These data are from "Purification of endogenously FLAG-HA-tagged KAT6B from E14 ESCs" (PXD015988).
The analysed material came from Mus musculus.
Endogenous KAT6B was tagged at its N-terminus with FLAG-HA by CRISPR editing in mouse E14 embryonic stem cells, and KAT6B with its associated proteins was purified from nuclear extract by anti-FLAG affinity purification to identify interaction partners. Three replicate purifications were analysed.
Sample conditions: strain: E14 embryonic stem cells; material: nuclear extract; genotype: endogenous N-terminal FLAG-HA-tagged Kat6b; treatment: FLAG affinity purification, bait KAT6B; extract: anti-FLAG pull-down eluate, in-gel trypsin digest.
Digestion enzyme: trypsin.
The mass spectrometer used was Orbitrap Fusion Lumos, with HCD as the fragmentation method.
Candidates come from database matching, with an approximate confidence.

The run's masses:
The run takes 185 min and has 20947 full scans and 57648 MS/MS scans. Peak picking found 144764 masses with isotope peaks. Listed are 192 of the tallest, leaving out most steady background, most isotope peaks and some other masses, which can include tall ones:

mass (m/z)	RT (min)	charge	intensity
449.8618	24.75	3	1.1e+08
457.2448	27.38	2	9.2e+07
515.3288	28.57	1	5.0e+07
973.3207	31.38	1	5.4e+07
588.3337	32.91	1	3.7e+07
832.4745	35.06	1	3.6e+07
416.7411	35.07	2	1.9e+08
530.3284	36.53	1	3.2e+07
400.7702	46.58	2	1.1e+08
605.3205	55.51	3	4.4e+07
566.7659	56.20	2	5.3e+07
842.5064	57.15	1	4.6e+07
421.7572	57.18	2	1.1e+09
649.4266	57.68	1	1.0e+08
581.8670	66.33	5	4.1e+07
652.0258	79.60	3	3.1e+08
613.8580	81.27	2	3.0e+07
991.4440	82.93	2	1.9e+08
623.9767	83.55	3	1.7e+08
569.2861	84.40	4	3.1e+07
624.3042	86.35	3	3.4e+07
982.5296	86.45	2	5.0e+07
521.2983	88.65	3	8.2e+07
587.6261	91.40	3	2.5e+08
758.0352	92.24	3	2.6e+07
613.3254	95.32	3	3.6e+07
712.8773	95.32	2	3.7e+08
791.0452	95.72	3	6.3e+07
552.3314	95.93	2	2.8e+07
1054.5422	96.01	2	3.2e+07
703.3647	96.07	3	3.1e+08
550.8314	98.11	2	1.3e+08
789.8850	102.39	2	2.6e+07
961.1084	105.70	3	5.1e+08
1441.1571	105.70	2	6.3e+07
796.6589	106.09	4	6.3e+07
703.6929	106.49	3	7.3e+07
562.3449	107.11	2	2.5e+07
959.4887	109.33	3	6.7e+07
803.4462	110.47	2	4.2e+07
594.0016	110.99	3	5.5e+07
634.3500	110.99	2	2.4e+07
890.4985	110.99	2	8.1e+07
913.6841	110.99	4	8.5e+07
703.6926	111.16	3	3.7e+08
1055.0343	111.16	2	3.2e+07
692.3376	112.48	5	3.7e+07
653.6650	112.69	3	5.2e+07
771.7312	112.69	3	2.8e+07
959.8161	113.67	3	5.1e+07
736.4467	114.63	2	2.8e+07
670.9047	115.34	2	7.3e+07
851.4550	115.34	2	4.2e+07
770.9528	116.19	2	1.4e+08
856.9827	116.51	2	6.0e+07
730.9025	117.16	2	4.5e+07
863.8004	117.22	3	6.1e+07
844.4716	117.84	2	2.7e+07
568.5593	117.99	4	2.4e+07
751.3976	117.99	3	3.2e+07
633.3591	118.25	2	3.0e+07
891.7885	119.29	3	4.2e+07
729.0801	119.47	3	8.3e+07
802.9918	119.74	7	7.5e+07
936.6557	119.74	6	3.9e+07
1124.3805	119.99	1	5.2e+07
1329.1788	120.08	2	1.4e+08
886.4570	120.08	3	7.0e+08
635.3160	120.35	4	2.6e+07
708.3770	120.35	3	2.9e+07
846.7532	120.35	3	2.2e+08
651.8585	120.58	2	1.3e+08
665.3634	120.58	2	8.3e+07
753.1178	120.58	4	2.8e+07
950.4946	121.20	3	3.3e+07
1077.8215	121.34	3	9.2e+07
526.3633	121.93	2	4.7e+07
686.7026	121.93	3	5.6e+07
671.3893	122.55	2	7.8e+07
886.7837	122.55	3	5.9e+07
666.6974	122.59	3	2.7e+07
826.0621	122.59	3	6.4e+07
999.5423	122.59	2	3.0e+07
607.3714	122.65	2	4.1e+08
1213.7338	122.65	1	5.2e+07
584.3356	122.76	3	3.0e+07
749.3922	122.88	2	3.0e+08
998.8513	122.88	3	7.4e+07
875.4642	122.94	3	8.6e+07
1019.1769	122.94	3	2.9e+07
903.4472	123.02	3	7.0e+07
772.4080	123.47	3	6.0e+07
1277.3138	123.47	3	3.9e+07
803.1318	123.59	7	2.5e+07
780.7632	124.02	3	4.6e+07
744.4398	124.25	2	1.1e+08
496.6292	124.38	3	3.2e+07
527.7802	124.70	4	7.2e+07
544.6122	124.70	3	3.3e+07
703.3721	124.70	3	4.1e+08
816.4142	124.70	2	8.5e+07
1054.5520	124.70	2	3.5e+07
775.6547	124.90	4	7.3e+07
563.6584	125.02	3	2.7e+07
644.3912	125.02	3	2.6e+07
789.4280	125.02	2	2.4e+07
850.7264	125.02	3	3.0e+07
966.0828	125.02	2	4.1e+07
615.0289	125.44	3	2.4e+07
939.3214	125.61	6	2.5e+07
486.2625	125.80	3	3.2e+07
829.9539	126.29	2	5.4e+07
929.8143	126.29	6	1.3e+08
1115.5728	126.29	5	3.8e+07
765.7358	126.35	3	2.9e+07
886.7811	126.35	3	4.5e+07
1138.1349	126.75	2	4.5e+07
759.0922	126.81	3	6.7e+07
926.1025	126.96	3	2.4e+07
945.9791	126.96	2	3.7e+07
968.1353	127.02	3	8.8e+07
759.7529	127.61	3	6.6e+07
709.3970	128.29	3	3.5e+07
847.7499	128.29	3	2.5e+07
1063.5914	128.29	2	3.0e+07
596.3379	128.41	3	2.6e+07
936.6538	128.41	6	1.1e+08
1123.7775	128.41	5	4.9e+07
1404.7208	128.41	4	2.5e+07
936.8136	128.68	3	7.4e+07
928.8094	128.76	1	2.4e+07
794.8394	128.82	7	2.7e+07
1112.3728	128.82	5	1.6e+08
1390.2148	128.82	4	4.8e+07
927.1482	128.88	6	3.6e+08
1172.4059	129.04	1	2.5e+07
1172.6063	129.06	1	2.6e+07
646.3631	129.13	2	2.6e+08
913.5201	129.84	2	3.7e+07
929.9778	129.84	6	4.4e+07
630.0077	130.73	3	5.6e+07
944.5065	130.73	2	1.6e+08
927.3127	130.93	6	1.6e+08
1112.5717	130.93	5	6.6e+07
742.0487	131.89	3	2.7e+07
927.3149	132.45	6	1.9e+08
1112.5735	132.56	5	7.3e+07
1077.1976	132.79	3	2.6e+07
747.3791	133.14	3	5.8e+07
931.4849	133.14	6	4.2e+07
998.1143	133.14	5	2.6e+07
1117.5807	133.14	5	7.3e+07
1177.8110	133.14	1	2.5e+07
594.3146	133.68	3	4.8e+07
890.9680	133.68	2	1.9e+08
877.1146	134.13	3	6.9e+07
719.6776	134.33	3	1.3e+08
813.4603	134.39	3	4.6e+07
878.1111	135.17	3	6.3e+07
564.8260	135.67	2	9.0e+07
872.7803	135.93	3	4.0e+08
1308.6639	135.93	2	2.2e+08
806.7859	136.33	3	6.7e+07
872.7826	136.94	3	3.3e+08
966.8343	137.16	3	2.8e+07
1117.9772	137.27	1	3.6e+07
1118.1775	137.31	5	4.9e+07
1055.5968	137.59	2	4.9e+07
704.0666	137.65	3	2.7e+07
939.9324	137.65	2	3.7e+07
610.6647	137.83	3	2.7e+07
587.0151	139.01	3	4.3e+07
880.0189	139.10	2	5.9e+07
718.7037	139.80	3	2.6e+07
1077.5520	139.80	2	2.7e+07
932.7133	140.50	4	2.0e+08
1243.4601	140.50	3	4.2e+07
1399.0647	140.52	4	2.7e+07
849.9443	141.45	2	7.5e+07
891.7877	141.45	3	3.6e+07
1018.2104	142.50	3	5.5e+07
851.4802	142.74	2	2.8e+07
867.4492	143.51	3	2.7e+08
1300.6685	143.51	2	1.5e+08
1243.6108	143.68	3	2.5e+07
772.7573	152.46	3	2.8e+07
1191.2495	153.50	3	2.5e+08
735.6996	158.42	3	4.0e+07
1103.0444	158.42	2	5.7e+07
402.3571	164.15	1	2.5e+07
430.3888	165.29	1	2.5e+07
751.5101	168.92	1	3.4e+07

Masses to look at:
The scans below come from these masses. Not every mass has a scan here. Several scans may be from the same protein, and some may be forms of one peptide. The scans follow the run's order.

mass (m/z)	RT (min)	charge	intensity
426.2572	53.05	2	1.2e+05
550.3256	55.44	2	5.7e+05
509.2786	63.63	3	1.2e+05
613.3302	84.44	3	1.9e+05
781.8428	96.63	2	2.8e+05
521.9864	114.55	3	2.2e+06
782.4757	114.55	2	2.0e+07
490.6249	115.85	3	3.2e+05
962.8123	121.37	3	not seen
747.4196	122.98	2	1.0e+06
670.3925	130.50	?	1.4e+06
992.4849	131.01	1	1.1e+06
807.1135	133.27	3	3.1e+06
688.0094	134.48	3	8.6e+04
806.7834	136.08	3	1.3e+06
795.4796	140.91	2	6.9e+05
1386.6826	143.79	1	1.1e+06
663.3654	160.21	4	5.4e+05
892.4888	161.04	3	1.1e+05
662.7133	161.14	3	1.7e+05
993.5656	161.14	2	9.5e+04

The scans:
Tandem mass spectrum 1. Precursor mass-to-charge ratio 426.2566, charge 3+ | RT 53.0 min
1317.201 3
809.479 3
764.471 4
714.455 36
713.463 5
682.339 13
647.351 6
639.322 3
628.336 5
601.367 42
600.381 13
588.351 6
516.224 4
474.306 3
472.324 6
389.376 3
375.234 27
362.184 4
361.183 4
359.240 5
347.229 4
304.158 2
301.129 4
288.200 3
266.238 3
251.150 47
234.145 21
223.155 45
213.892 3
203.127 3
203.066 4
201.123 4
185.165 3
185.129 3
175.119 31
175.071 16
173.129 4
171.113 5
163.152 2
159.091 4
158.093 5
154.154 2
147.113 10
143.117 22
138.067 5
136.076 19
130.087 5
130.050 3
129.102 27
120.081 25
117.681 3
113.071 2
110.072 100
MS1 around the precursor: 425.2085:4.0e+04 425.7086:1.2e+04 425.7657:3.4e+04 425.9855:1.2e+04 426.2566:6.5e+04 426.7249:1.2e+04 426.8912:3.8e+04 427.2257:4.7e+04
Best candidate: HKRSPAQIALR
ID confidence: 0.85
Competing matches: another sequence or form, probability 0.15
Explained peaks:
110.072,H immonium
175.119,y1
600.381,y5
472.324,y4
158.093,y1-NH3
359.240,y3
288.200,y2

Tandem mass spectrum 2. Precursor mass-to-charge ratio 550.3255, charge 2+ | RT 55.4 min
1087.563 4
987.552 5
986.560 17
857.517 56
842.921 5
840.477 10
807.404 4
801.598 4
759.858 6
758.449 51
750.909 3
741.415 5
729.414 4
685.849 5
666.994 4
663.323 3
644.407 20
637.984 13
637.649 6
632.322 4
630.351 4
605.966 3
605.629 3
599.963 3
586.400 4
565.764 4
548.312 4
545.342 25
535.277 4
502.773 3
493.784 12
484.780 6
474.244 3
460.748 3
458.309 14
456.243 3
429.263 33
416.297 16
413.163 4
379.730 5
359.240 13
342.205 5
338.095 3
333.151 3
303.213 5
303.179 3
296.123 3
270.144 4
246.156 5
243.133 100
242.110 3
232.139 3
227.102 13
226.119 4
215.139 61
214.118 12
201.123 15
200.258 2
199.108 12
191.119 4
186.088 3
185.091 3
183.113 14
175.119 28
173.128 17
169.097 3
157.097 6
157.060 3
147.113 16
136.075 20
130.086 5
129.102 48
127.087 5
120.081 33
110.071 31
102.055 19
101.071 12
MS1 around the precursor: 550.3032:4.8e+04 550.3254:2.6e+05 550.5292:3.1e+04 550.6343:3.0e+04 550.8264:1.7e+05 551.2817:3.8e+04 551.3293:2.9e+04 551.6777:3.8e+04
Best candidate: IEVNVELRK
ID confidence: 0.99
Competing matches: n/a
Explained peaks:
243.133,b2
215.139,a2
857.517,y7
758.449,y6
129.102,y1-H2O
429.263,y7^2+
545.342,y4
644.407,y5
102.055,E immonium
986.560,y8
147.113,y1
416.297,y3
214.118,int(VN)
493.784,y8^2+
484.780,y8-H2O^2+
379.730,y6^2+
303.213,y2
342.205,b3
130.086,y1-NH3
456.243,b4

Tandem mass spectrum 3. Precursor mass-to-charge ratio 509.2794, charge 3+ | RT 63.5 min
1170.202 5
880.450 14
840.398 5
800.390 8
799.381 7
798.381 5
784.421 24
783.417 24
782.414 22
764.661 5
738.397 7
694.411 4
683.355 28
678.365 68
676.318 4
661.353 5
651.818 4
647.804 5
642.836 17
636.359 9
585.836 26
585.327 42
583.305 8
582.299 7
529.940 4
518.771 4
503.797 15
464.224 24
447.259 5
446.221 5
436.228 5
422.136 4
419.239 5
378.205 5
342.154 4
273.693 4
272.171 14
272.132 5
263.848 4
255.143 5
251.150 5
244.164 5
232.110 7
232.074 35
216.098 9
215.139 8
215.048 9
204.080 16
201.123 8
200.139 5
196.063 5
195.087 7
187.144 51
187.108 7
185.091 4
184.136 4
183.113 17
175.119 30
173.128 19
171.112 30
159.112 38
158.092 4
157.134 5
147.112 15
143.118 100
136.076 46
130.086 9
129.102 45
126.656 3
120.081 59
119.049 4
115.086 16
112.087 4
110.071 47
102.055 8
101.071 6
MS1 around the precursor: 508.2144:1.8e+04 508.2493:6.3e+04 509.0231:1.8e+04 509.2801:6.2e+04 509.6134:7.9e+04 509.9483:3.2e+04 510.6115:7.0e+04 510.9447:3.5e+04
Best candidate: AVADYLTRPHLGGR
ID confidence: 0.99
Competing matches: n/a
Explained peaks:
143.118,a2
678.365,y12^2+
110.071,H immonium
136.076,Y immonium
585.327,y10^2+
171.112,b2
175.119,y1
642.836,y11^2+
503.797,y9^2+
636.359,y6
447.259,y8^2+
378.205,int(YLT)
272.132,y3-NH3
158.092,y1-NH3
112.087,R-NH3 immonium

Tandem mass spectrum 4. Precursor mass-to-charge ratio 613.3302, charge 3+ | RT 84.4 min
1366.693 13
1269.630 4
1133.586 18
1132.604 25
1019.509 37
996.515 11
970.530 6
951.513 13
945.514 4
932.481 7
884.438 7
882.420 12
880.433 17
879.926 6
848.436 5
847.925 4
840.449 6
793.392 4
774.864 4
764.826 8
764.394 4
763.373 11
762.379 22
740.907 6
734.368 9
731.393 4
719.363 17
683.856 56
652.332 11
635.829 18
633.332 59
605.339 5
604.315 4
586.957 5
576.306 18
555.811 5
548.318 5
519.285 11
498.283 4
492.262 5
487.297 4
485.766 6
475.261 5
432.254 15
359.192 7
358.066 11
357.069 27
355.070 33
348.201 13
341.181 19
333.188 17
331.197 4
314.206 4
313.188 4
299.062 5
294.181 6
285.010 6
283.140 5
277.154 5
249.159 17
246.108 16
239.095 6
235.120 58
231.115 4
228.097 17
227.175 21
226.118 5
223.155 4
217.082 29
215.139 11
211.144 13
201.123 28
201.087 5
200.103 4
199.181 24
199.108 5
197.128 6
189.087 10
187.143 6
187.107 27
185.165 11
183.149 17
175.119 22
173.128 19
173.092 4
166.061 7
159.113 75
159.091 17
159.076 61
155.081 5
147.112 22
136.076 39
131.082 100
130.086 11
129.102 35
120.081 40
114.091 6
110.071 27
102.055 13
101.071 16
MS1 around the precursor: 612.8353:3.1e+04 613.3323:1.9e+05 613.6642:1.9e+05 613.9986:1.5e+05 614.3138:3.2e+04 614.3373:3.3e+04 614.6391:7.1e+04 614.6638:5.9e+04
Best candidate: SASLIPHISGLEGGSVSAR
ID confidence: 0.99
Competing matches: n/a
Explained peaks:
131.082,a2
159.076,b2
633.332,y7
683.856,y14^2+
1019.509,y11
110.071,H immonium
1132.604,y12
175.119,y1
762.379,y8
341.181,b4-H2O
576.306,y6
228.097,b3-H2O
333.188,y3
246.108,b3
432.254,y4
102.055,E immonium
1366.693,y14
348.201,int(IPH)
519.285,y5
932.481,y10
359.192,b4
840.449,y17^2+
605.339,int(PHISGL)
731.393,y15-H2O^2+
314.206,int(SLI)
1269.630,y13
945.514,b10-H2O
331.197,a4

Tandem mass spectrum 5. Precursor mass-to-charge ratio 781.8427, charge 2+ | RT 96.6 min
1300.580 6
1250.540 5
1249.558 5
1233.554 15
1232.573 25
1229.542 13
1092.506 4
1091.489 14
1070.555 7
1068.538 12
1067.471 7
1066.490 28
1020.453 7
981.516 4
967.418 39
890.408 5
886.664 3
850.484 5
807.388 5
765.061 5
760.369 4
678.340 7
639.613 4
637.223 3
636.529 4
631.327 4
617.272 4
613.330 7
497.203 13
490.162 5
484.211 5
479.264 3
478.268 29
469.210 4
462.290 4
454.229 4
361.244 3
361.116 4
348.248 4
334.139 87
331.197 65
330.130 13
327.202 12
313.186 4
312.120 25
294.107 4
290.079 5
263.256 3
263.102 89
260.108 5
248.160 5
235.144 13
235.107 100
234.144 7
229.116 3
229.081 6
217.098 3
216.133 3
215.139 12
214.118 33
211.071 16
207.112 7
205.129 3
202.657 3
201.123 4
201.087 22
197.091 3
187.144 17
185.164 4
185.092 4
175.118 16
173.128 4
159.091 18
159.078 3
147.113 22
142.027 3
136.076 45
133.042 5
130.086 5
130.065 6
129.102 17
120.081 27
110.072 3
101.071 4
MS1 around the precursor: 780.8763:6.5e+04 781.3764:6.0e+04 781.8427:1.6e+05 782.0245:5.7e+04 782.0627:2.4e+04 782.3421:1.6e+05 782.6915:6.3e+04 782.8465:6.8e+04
Best candidate: DFAYVC(cam)EAEFPSK
ID confidence: 0.99
Competing matches: n/a
Explained peaks:
235.107,a2
263.102,b2
334.139,b3
331.197,y3
136.076,Y immonium
967.418,y8
478.268,y4
1066.490,y9
120.081,F immonium
312.120,int(EAE-H2O)
201.087,int(EA)
147.113,y1
129.102,y1-H2O
497.203,b4
1229.542,y10
330.130,int(EAE)
678.340,y6
234.144,y2
1300.580,y11
290.079,int(C(cam)E)
807.388,y7
490.162,int(C(cam)EAE)
484.211,y8^2+
260.108,int(VC(cam))
133.042,C(cam) immonium
130.086,y1-NH3
185.092,int(PS)
469.210,a4
361.116,int(C(cam)EA)
313.186,y3-H2O
216.133,y2-H2O

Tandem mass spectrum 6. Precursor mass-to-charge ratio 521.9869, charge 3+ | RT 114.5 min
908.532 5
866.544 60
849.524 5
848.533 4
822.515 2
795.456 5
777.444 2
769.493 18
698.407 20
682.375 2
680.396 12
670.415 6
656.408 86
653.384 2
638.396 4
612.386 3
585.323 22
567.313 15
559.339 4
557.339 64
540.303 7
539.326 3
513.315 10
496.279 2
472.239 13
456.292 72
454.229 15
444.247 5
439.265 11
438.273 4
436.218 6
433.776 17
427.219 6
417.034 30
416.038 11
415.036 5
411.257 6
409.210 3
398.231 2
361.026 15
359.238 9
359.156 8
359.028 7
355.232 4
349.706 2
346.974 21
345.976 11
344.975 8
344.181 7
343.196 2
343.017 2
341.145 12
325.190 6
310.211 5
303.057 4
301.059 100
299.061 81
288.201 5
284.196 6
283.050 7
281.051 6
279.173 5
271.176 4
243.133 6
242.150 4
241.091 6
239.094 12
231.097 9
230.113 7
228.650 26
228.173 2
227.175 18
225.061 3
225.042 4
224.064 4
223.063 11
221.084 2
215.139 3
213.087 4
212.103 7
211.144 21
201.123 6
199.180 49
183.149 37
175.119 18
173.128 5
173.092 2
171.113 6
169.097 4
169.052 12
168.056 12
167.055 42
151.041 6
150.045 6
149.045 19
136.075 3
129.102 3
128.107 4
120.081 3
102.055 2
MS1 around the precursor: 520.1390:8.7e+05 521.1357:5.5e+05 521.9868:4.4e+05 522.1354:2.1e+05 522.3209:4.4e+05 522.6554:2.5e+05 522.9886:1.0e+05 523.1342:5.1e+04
Best candidate: LLGATELPIVTPALR
ID confidence: 0.99
Competing matches: n/a
Explained peaks:
656.408,y6
456.292,y4
557.339,y5
866.544,y8
199.180,a2
183.149,int(LP-CO)
228.650,y4^2+
585.323,b6
211.144,int(LP)
698.407,b7
175.119,y1
227.175,b2
769.493,y7
433.776,y8^2+
567.313,b6-H2O
680.396,b7-H2O
439.265,y4-NH3
359.238,y3
231.097,int(TE)
359.156,int(GATE)
212.103,int(GAT-H2O)
344.181,int(TEL)
230.113,int(GAT)
201.123,int(VT)
243.133,int(EL)
670.415,a7
284.196,b3
171.113,int(LG)
411.257,int(PIVT)
310.211,int(PIV)
173.128,int(VT-CO)
279.173,y5^2+
795.456,b8
849.524,y8-NH3
288.201,y2
848.533,y8-H2O
169.097,int(PA)
213.087,int(TE-H2O)
355.232,b4
638.396,y6-H2O
242.150,int(LGA)
438.273,b5-H2O
271.176,y2-NH3
539.326,y5-H2O
215.139,int(EL-CO)
102.055,E immonium
343.196,int(LGAT)
777.444,b8-H2O
173.092,int(AT)

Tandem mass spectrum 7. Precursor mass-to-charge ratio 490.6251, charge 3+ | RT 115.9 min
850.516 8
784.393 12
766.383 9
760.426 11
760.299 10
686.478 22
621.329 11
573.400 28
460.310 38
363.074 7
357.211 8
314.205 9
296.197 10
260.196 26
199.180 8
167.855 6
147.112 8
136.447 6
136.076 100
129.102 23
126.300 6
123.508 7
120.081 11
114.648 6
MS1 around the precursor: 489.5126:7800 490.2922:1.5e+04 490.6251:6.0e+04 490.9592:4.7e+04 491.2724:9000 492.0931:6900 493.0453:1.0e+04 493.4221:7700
Best candidate: KLDYTYLISILK
ID confidence: 0.99
Competing matches: n/a
Explained peaks:
136.076,Y immonium
460.310,y4
573.400,y5
260.196,y2
129.102,y1-H2O
686.478,y6
784.393,b6
621.329,b5
296.197,int(LIS-H2O)
766.383,b6-H2O
314.205,int(LIS)
147.112,y1
357.211,b3

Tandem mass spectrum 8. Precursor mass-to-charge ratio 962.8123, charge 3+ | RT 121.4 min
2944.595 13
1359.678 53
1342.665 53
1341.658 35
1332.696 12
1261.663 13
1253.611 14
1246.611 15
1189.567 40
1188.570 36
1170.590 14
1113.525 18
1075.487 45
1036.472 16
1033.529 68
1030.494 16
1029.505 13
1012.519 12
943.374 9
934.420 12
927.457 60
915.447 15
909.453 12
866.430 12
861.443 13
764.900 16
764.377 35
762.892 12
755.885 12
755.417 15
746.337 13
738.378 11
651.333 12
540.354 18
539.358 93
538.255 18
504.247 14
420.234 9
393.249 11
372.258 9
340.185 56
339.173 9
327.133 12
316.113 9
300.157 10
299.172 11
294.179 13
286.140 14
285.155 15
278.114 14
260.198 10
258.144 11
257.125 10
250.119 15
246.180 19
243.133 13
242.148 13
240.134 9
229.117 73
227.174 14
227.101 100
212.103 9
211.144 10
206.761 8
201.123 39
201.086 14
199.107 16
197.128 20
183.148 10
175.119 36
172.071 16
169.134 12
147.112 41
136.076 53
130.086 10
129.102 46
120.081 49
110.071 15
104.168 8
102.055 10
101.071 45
Best candidate: VNGEVPHLDLDGLPEIIC(cam)C(cam)SEPPVVK
ID confidence: 0.90
Competing matches: n/a
Explained peaks:
539.358,y5
340.185,int(LPE)
1359.678,b13
1342.665,b13-NH3
129.102,y1-H2O
1075.487,y9
147.112,y1
1189.567,b11
1188.570,y10
764.377,y13^2+
1341.658,b13-H2O
246.180,y2
538.255,y9^2+
110.071,H immonium
1246.611,b12
755.417,y7
915.447,y8
286.140,int(GEV)
294.179,int(PPV)
651.333,y11^2+
393.249,int(PPVV)
130.086,y1-NH3
102.055,E immonium

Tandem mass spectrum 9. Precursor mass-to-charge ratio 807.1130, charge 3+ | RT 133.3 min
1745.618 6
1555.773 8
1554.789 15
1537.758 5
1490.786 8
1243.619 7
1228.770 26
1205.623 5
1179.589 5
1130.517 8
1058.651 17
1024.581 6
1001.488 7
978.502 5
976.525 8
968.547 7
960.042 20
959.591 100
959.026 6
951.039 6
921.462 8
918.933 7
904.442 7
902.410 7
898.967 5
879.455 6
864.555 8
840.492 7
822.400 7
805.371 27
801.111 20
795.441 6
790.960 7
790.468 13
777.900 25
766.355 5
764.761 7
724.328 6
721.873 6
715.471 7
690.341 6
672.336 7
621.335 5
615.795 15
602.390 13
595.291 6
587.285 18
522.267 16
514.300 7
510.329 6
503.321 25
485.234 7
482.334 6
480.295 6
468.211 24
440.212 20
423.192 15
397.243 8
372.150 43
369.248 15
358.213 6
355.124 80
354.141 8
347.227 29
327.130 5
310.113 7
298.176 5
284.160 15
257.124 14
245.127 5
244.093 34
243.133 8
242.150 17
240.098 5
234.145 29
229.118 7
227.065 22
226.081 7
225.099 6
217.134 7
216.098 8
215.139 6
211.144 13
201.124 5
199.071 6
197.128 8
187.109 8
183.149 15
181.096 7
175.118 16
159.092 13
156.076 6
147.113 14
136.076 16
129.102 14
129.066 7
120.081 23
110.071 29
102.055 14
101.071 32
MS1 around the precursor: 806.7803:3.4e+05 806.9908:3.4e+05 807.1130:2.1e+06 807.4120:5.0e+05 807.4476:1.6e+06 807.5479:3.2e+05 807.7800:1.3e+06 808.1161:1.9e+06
Best candidate: QDQIQQVVN(deam)HGLVPFLVGVLSK
ID confidence: 0.90
Competing matches: n/a
Explained peaks:
959.591,y9
355.124,b3-NH3
372.150,b3
244.093,b2
101.071,a1
234.145,y2
347.227,y3
110.071,H immonium
1228.770,y12
503.321,y5
468.211,b4-NH3
120.081,F immonium
227.065,b2-NH3
801.111,precursor-H2O^3+
587.285,b10-H2O^2+
1058.651,y10
242.150,int(QI)
369.248,int(LVGV)
615.795,b11-H2O^2+
129.102,y1-H2O
257.124,int(QQ)
147.113,y1
602.390,y6
790.468,y15^2+
921.462,b8-H2O
216.098,a2
197.128,int(VP)
354.141,b3-H2O
715.471,y7
672.336,b12-H2O^2+
514.300,int(PFLVG)
822.400,b7-H2O
226.081,b2-H2O
310.113,int(N(deam)HG)
485.234,b4
217.134,int(PF-CO)
215.139,y4-NH3^2+
358.213,int(PFL)
721.873,b13-H2O^2+
724.328,b6-NH3
595.291,b5-H2O
959.026,b17^2+
480.295,y9^2+
1024.581,y19^2+
245.127,int(PF)
201.124,int(LS)
978.502,b18-H2O^2+

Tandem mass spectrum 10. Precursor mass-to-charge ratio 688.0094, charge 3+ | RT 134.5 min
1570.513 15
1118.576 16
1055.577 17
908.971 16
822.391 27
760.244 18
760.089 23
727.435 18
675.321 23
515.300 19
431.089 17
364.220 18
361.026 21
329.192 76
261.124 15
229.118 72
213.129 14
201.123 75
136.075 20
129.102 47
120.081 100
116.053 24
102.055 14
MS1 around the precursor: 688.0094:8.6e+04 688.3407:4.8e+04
Best candidate: DLVGVVMNPSEVFC(cam)SVPGR
ID confidence: 0.90
Competing matches: n/a
Explained peaks:
120.081,F immonium
329.192,y3
201.123,a2
229.118,b2
822.391,y7
675.321,y6
515.300,y5
102.055,E immonium

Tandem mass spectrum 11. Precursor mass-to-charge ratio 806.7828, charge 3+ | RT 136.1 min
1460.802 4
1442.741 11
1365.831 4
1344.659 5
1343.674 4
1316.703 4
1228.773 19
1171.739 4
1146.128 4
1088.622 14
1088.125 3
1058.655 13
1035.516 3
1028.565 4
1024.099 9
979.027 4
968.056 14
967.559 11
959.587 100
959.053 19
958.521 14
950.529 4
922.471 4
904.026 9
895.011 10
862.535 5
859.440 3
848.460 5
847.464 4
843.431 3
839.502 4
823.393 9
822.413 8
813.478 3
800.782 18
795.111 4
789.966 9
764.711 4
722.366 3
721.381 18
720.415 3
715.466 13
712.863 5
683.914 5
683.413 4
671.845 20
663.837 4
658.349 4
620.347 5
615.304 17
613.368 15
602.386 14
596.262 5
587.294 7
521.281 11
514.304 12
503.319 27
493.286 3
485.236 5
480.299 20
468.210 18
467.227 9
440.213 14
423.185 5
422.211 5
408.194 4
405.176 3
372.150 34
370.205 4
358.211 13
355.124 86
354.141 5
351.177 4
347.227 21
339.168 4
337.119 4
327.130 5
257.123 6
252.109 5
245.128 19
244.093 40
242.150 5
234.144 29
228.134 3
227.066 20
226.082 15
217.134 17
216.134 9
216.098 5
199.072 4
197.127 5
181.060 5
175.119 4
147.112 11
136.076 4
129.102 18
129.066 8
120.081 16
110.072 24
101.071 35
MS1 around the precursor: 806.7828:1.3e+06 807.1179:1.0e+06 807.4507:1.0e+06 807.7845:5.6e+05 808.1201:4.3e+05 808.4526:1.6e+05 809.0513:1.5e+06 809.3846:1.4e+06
Against scan 9, this peptide measures about 0.99 Da lighter. The peaks in common include scan 9's y3, y5, y6, y7, y9, y9^2+, y10 and y12. Moved by the same mass, divided by the ion's charge: that scan's b17^2+ to 958.521, y15^2+ to 789.966, y19^2+ to 1024.099.
Best candidate: QDQIQQVVNHGLVPFLVGVLSK
ID confidence: 0.90
Competing matches: n/a
Explained peaks:
959.587,y9
355.124,b3-NH3
244.093,b2
101.071,a1
372.150,b3
234.144,y2
503.319,y5
110.072,H immonium
347.227,y3
671.845,b12-H2O^2+
480.299,y9^2+
227.066,b2-NH3
1228.773,y12
245.128,int(PF)
959.053,y18-NH3^2+
800.782,precursor-H2O^3+
721.381,b13-H2O^2+
468.210,b4-NH3
129.102,y1-H2O
615.304,b11-H2O^2+
217.134,int(PF-CO)
120.081,F immonium
613.368,int(PFLVGV)
226.082,b2-H2O
968.056,y18^2+ isotope
958.521,b17^2+
602.386,y6
358.211,int(PFL)
1058.655,y10
715.466,y7
147.112,y1
967.559,y18^2+
1442.741,b13-NH3
895.011,y17-NH3^2+
789.966,y15^2+
823.393,b7-NH3
216.134,y2-H2O
467.227,b4-H2O
1024.099,y19^2+
822.413,b7-H2O
257.123,int(QQ)
862.535,y8
216.098,a2
354.141,b3-H2O
683.914,y13^2+ isotope
197.127,int(VP)
422.211,int(NHGL)
242.150,int(QI)
596.262,b5-NH3
485.236,b4
252.109,int(NH)
1343.674,b12-NH3
351.177,int(VNH)
370.205,int(QIQ)
839.502,y16^2+
922.471,b8-NH3
1365.831,y13
683.413,y13^2+
1171.739,y11
228.134,int(QV)
1035.516,b9-H2O
843.431,b15-H2O^2+
1088.125,y20^2+

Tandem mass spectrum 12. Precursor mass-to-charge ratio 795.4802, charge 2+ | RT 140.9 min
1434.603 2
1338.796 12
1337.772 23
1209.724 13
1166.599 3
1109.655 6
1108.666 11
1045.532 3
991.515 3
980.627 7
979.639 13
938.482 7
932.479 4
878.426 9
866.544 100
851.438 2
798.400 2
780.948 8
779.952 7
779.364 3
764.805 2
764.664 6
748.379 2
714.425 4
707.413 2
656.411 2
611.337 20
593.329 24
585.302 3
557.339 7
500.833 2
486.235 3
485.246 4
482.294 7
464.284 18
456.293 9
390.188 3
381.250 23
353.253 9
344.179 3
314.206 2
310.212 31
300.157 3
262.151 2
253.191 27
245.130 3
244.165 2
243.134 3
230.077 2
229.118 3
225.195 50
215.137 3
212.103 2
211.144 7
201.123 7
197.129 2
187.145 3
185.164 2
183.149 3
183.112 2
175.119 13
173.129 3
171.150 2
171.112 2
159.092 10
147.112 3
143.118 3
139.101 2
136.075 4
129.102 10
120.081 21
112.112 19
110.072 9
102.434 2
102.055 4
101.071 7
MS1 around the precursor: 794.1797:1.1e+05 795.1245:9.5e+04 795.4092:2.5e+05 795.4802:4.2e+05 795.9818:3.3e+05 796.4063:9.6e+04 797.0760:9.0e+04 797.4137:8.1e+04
Relative to scan 6, the neutral mass is about 26.01 Da heavier. The peaks in common include that scan's y1, y4, y5, y6 and y8. Shifted by that mass: that scan's b6 to 611.337.
Best candidate: (+26)-LLGATELPIVTPALR
ID confidence: 0.90
Competing matches: n/a
Explained peaks:
866.544,y8
225.195,a2
310.212,b3
253.191,b2
593.329,b6-H2O
381.250,b4
1337.772,y13
611.337,b6
112.112,a1
464.284,b5-H2O
1209.724,y11
979.639,y9
175.119,y1
1108.666,y10
353.253,a4
456.293,y4
211.144,int(LP)
482.294,b5
557.339,y5
201.123,int(VT)
102.055,E immonium
344.179,int(TEL)
243.134,int(EL)
215.137,int(EL-CO)
173.129,int(VT-CO)
143.118,int(LG-CO)
183.149,int(LP-CO)
656.411,y6
314.206,int(IVT)
171.112,int(LG)
183.112,int(VT-H2O)

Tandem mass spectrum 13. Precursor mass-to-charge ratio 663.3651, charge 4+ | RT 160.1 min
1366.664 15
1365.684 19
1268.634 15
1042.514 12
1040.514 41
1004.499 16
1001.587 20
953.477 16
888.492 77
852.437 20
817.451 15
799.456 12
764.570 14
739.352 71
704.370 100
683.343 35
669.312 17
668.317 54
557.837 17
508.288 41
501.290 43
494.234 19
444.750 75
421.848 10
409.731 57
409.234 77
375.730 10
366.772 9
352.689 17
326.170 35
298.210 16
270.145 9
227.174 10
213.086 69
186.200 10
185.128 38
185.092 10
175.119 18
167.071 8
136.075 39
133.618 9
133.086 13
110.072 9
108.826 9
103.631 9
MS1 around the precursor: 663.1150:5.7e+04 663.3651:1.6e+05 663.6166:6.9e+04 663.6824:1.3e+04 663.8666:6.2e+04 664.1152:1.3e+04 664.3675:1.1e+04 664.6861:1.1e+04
Best candidate: HGAIDPLLALLAVPDLSTLAC(cam)GYLR as its M+1 isotope
ID confidence: 0.99
Competing matches: n/a
Explained peaks:
704.370,b7
409.234,b8^2+
888.492,b9
444.750,b9^2+
739.352,y6
213.086,int(DP)
668.317,y5
501.290,b10^2+
508.288,y4
1040.514,y9
136.075,Y immonium
185.128,int(AI)
326.170,int(IDP)
683.343,y12^2+
852.437,y7
1001.587,b10
494.234,b5
1365.684,y12
175.119,y1
352.689,b7^2+
557.837,b11^2+
953.477,y8
298.210,int(LLA)
1268.634,y11
817.451,b8
227.174,int(LL)
185.092,int(DP-CO)
110.072,H immonium

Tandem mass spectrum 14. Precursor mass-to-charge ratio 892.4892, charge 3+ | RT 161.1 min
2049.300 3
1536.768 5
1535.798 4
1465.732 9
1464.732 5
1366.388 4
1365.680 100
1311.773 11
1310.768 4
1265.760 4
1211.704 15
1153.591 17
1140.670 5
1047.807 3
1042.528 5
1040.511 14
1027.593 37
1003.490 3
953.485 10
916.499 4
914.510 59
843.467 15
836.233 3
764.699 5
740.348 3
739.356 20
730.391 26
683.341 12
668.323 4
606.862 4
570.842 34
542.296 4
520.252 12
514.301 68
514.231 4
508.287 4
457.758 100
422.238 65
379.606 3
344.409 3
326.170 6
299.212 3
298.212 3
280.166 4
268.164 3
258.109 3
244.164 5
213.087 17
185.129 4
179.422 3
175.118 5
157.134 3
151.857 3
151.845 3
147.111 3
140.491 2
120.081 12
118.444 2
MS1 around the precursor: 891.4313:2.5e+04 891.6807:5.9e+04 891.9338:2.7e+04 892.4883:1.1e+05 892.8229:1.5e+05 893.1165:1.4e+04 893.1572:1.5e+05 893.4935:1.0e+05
Best candidate: (+26)-HGAIDPLLALLAVPDLSTLAC(cam)GYLR
ID confidence: 0.35
Competing matches: another sequence or form, probability 0.65
Explained peaks:
1365.680,y12
457.758,b9^2+
514.301,b10^2+
422.238,b8^2+
914.510,b9
1027.593,b10
570.842,b11^2+
730.391,b7
739.356,y6
213.087,int(DP)
1153.591,y10
1211.704,b12
843.467,b8
1040.511,y9
520.252,b5
683.341,y12^2+
953.485,y8
1465.732,y13 isotope
326.170,int(IDP)
175.118,y1
1464.732,y13
1140.670,b11
1310.768,b13
508.287,y4
185.129,int(AI)
1535.798,y14
668.323,y5
268.164,int(AVP)
298.212,int(LLA)
157.134,int(AI-CO)

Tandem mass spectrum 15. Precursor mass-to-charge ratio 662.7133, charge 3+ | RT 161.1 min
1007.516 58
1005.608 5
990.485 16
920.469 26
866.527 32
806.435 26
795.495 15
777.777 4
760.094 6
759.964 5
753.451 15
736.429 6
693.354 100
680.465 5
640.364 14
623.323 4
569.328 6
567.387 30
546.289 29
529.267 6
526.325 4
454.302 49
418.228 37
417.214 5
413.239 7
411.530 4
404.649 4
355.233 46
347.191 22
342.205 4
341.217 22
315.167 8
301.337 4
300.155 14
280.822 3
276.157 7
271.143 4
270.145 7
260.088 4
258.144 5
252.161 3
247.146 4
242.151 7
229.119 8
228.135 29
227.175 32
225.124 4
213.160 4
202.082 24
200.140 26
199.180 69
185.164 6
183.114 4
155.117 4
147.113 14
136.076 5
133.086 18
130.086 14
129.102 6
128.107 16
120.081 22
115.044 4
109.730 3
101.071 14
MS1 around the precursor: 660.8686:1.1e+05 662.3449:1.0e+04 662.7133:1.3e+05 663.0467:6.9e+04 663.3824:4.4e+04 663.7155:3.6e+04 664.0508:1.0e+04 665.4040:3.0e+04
Best candidate: IIQVILDAISNIFQAAEK
ID confidence: 0.99
Competing matches: n/a
Explained peaks:
693.354,y6
199.180,a2
1007.516,y9
454.302,b4
355.233,b3
418.228,y4
227.175,b2
866.527,b8
567.387,b5
546.289,y5
228.135,int(QV)
920.469,y8
806.435,y7
200.140,int(QV-CO)
202.082,int(SN)
347.191,y3
341.217,int(IQV)
120.081,F immonium
990.485,y9-NH3
795.495,b7
101.071,Q immonium
300.155,int(LDA)
147.113,y1
130.086,y1-NH3
229.119,int(LD)
315.167,int(ISN)
413.239,int(ILDA)
242.151,int(IQ)
276.157,y2
129.102,y1-H2O
529.267,y5-NH3
185.164,int(VI-CO)
258.144,y2-H2O
680.465,b6
213.160,int(VI)

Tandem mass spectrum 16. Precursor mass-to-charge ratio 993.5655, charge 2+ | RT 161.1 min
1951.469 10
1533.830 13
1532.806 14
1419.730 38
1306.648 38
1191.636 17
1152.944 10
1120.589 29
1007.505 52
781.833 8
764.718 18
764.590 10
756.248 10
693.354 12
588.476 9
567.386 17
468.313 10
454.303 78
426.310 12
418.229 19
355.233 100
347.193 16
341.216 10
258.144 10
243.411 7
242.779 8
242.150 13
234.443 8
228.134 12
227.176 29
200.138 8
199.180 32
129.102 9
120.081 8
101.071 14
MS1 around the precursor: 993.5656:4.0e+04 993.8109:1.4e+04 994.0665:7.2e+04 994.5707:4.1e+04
Same neutral mass as scan 15, in a different charge state and at about the same time. Shared peaks include scan 15's b2, b3, b4, b5, y3, y4, y6 and y9.
Best candidate: IIQVILDAISNIFQAAEK
ID confidence: 0.99
Competing matches: n/a
Explained peaks:
355.233,b3
454.303,b4
1007.505,y9
1419.730,y13
1306.648,y12
199.180,a2
227.176,b2
1120.589,y10
418.229,y4
567.386,b5
1191.636,y11
347.193,y3
101.071,Q immonium
1532.806,y14
242.150,int(IQ)
426.310,a4
228.134,int(QV)
693.354,y6
341.216,int(IQV)
258.144,y2-H2O
129.102,y1-H2O
200.138,int(QV-CO)
120.081,F immonium

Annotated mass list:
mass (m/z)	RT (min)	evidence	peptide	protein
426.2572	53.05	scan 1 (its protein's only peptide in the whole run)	HKRSPAQIALR	Akr1c19 (rests on one peptide)
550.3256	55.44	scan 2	IEVNVELRK	Kpna2
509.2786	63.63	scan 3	AVADYLTRPHLGGR	Tfap2c
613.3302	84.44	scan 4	SASLIPHISGLEGGSVSAR	Tfap2c
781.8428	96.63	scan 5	DFAYVC(cam)EAEFPSK	Tfap2c
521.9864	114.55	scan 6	LLGATELPIVTPALR	Kpna2
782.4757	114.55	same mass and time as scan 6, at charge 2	LLGATELPIVTPALR	Kpna2
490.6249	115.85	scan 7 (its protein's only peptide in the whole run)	KLDYTYLISILK	Ptcd1 (rests on one peptide)
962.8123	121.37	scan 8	VNGEVPHLDLDGLPEIIC(cam)C(cam)SEPPVVK	Epb41l2
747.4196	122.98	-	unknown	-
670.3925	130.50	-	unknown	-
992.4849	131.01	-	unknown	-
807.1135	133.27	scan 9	QDQIQQVVN(deam)HGLVPFLVGVLSK	Kpna2
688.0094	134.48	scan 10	DLVGVVMNPSEVFC(cam)SVPGR	Tfap2c
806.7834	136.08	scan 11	QDQIQQVVNHGLVPFLVGVLSK	Kpna2
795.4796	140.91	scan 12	(+26)-LLGATELPIVTPALR	Kpna2
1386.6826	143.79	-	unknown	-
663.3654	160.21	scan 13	HGAIDPLLALLAVPDLSTLAC(cam)GYLR as its M+1 isotope	Kpna2
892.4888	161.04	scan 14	(+26)-HGAIDPLLALLAVPDLSTLAC(cam)GYLR (only a guess)	Kpna2, if the peptide is right
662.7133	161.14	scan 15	IIQVILDAISNIFQAAEK	Kpna2
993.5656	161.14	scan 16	IIQVILDAISNIFQAAEK	Kpna2

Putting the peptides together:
- Scans 2, 6, 9, 11, 12, 13, 15 and 16: 5 peptides of Importin subunit alpha-1 (Kpna2, P52293). These scans cover residues 32-40, 203-227, 301-315, 367-388 and 436-453 of its 529 residues. Scan 14 may belong here too.
- Scans 3, 4, 5 and 10: 4 peptides of Transcription factor AP-2 gamma (Tfap2c, Q61312). These scans cover residues 121-139, 211-229 and 315-341 of its 449 residues.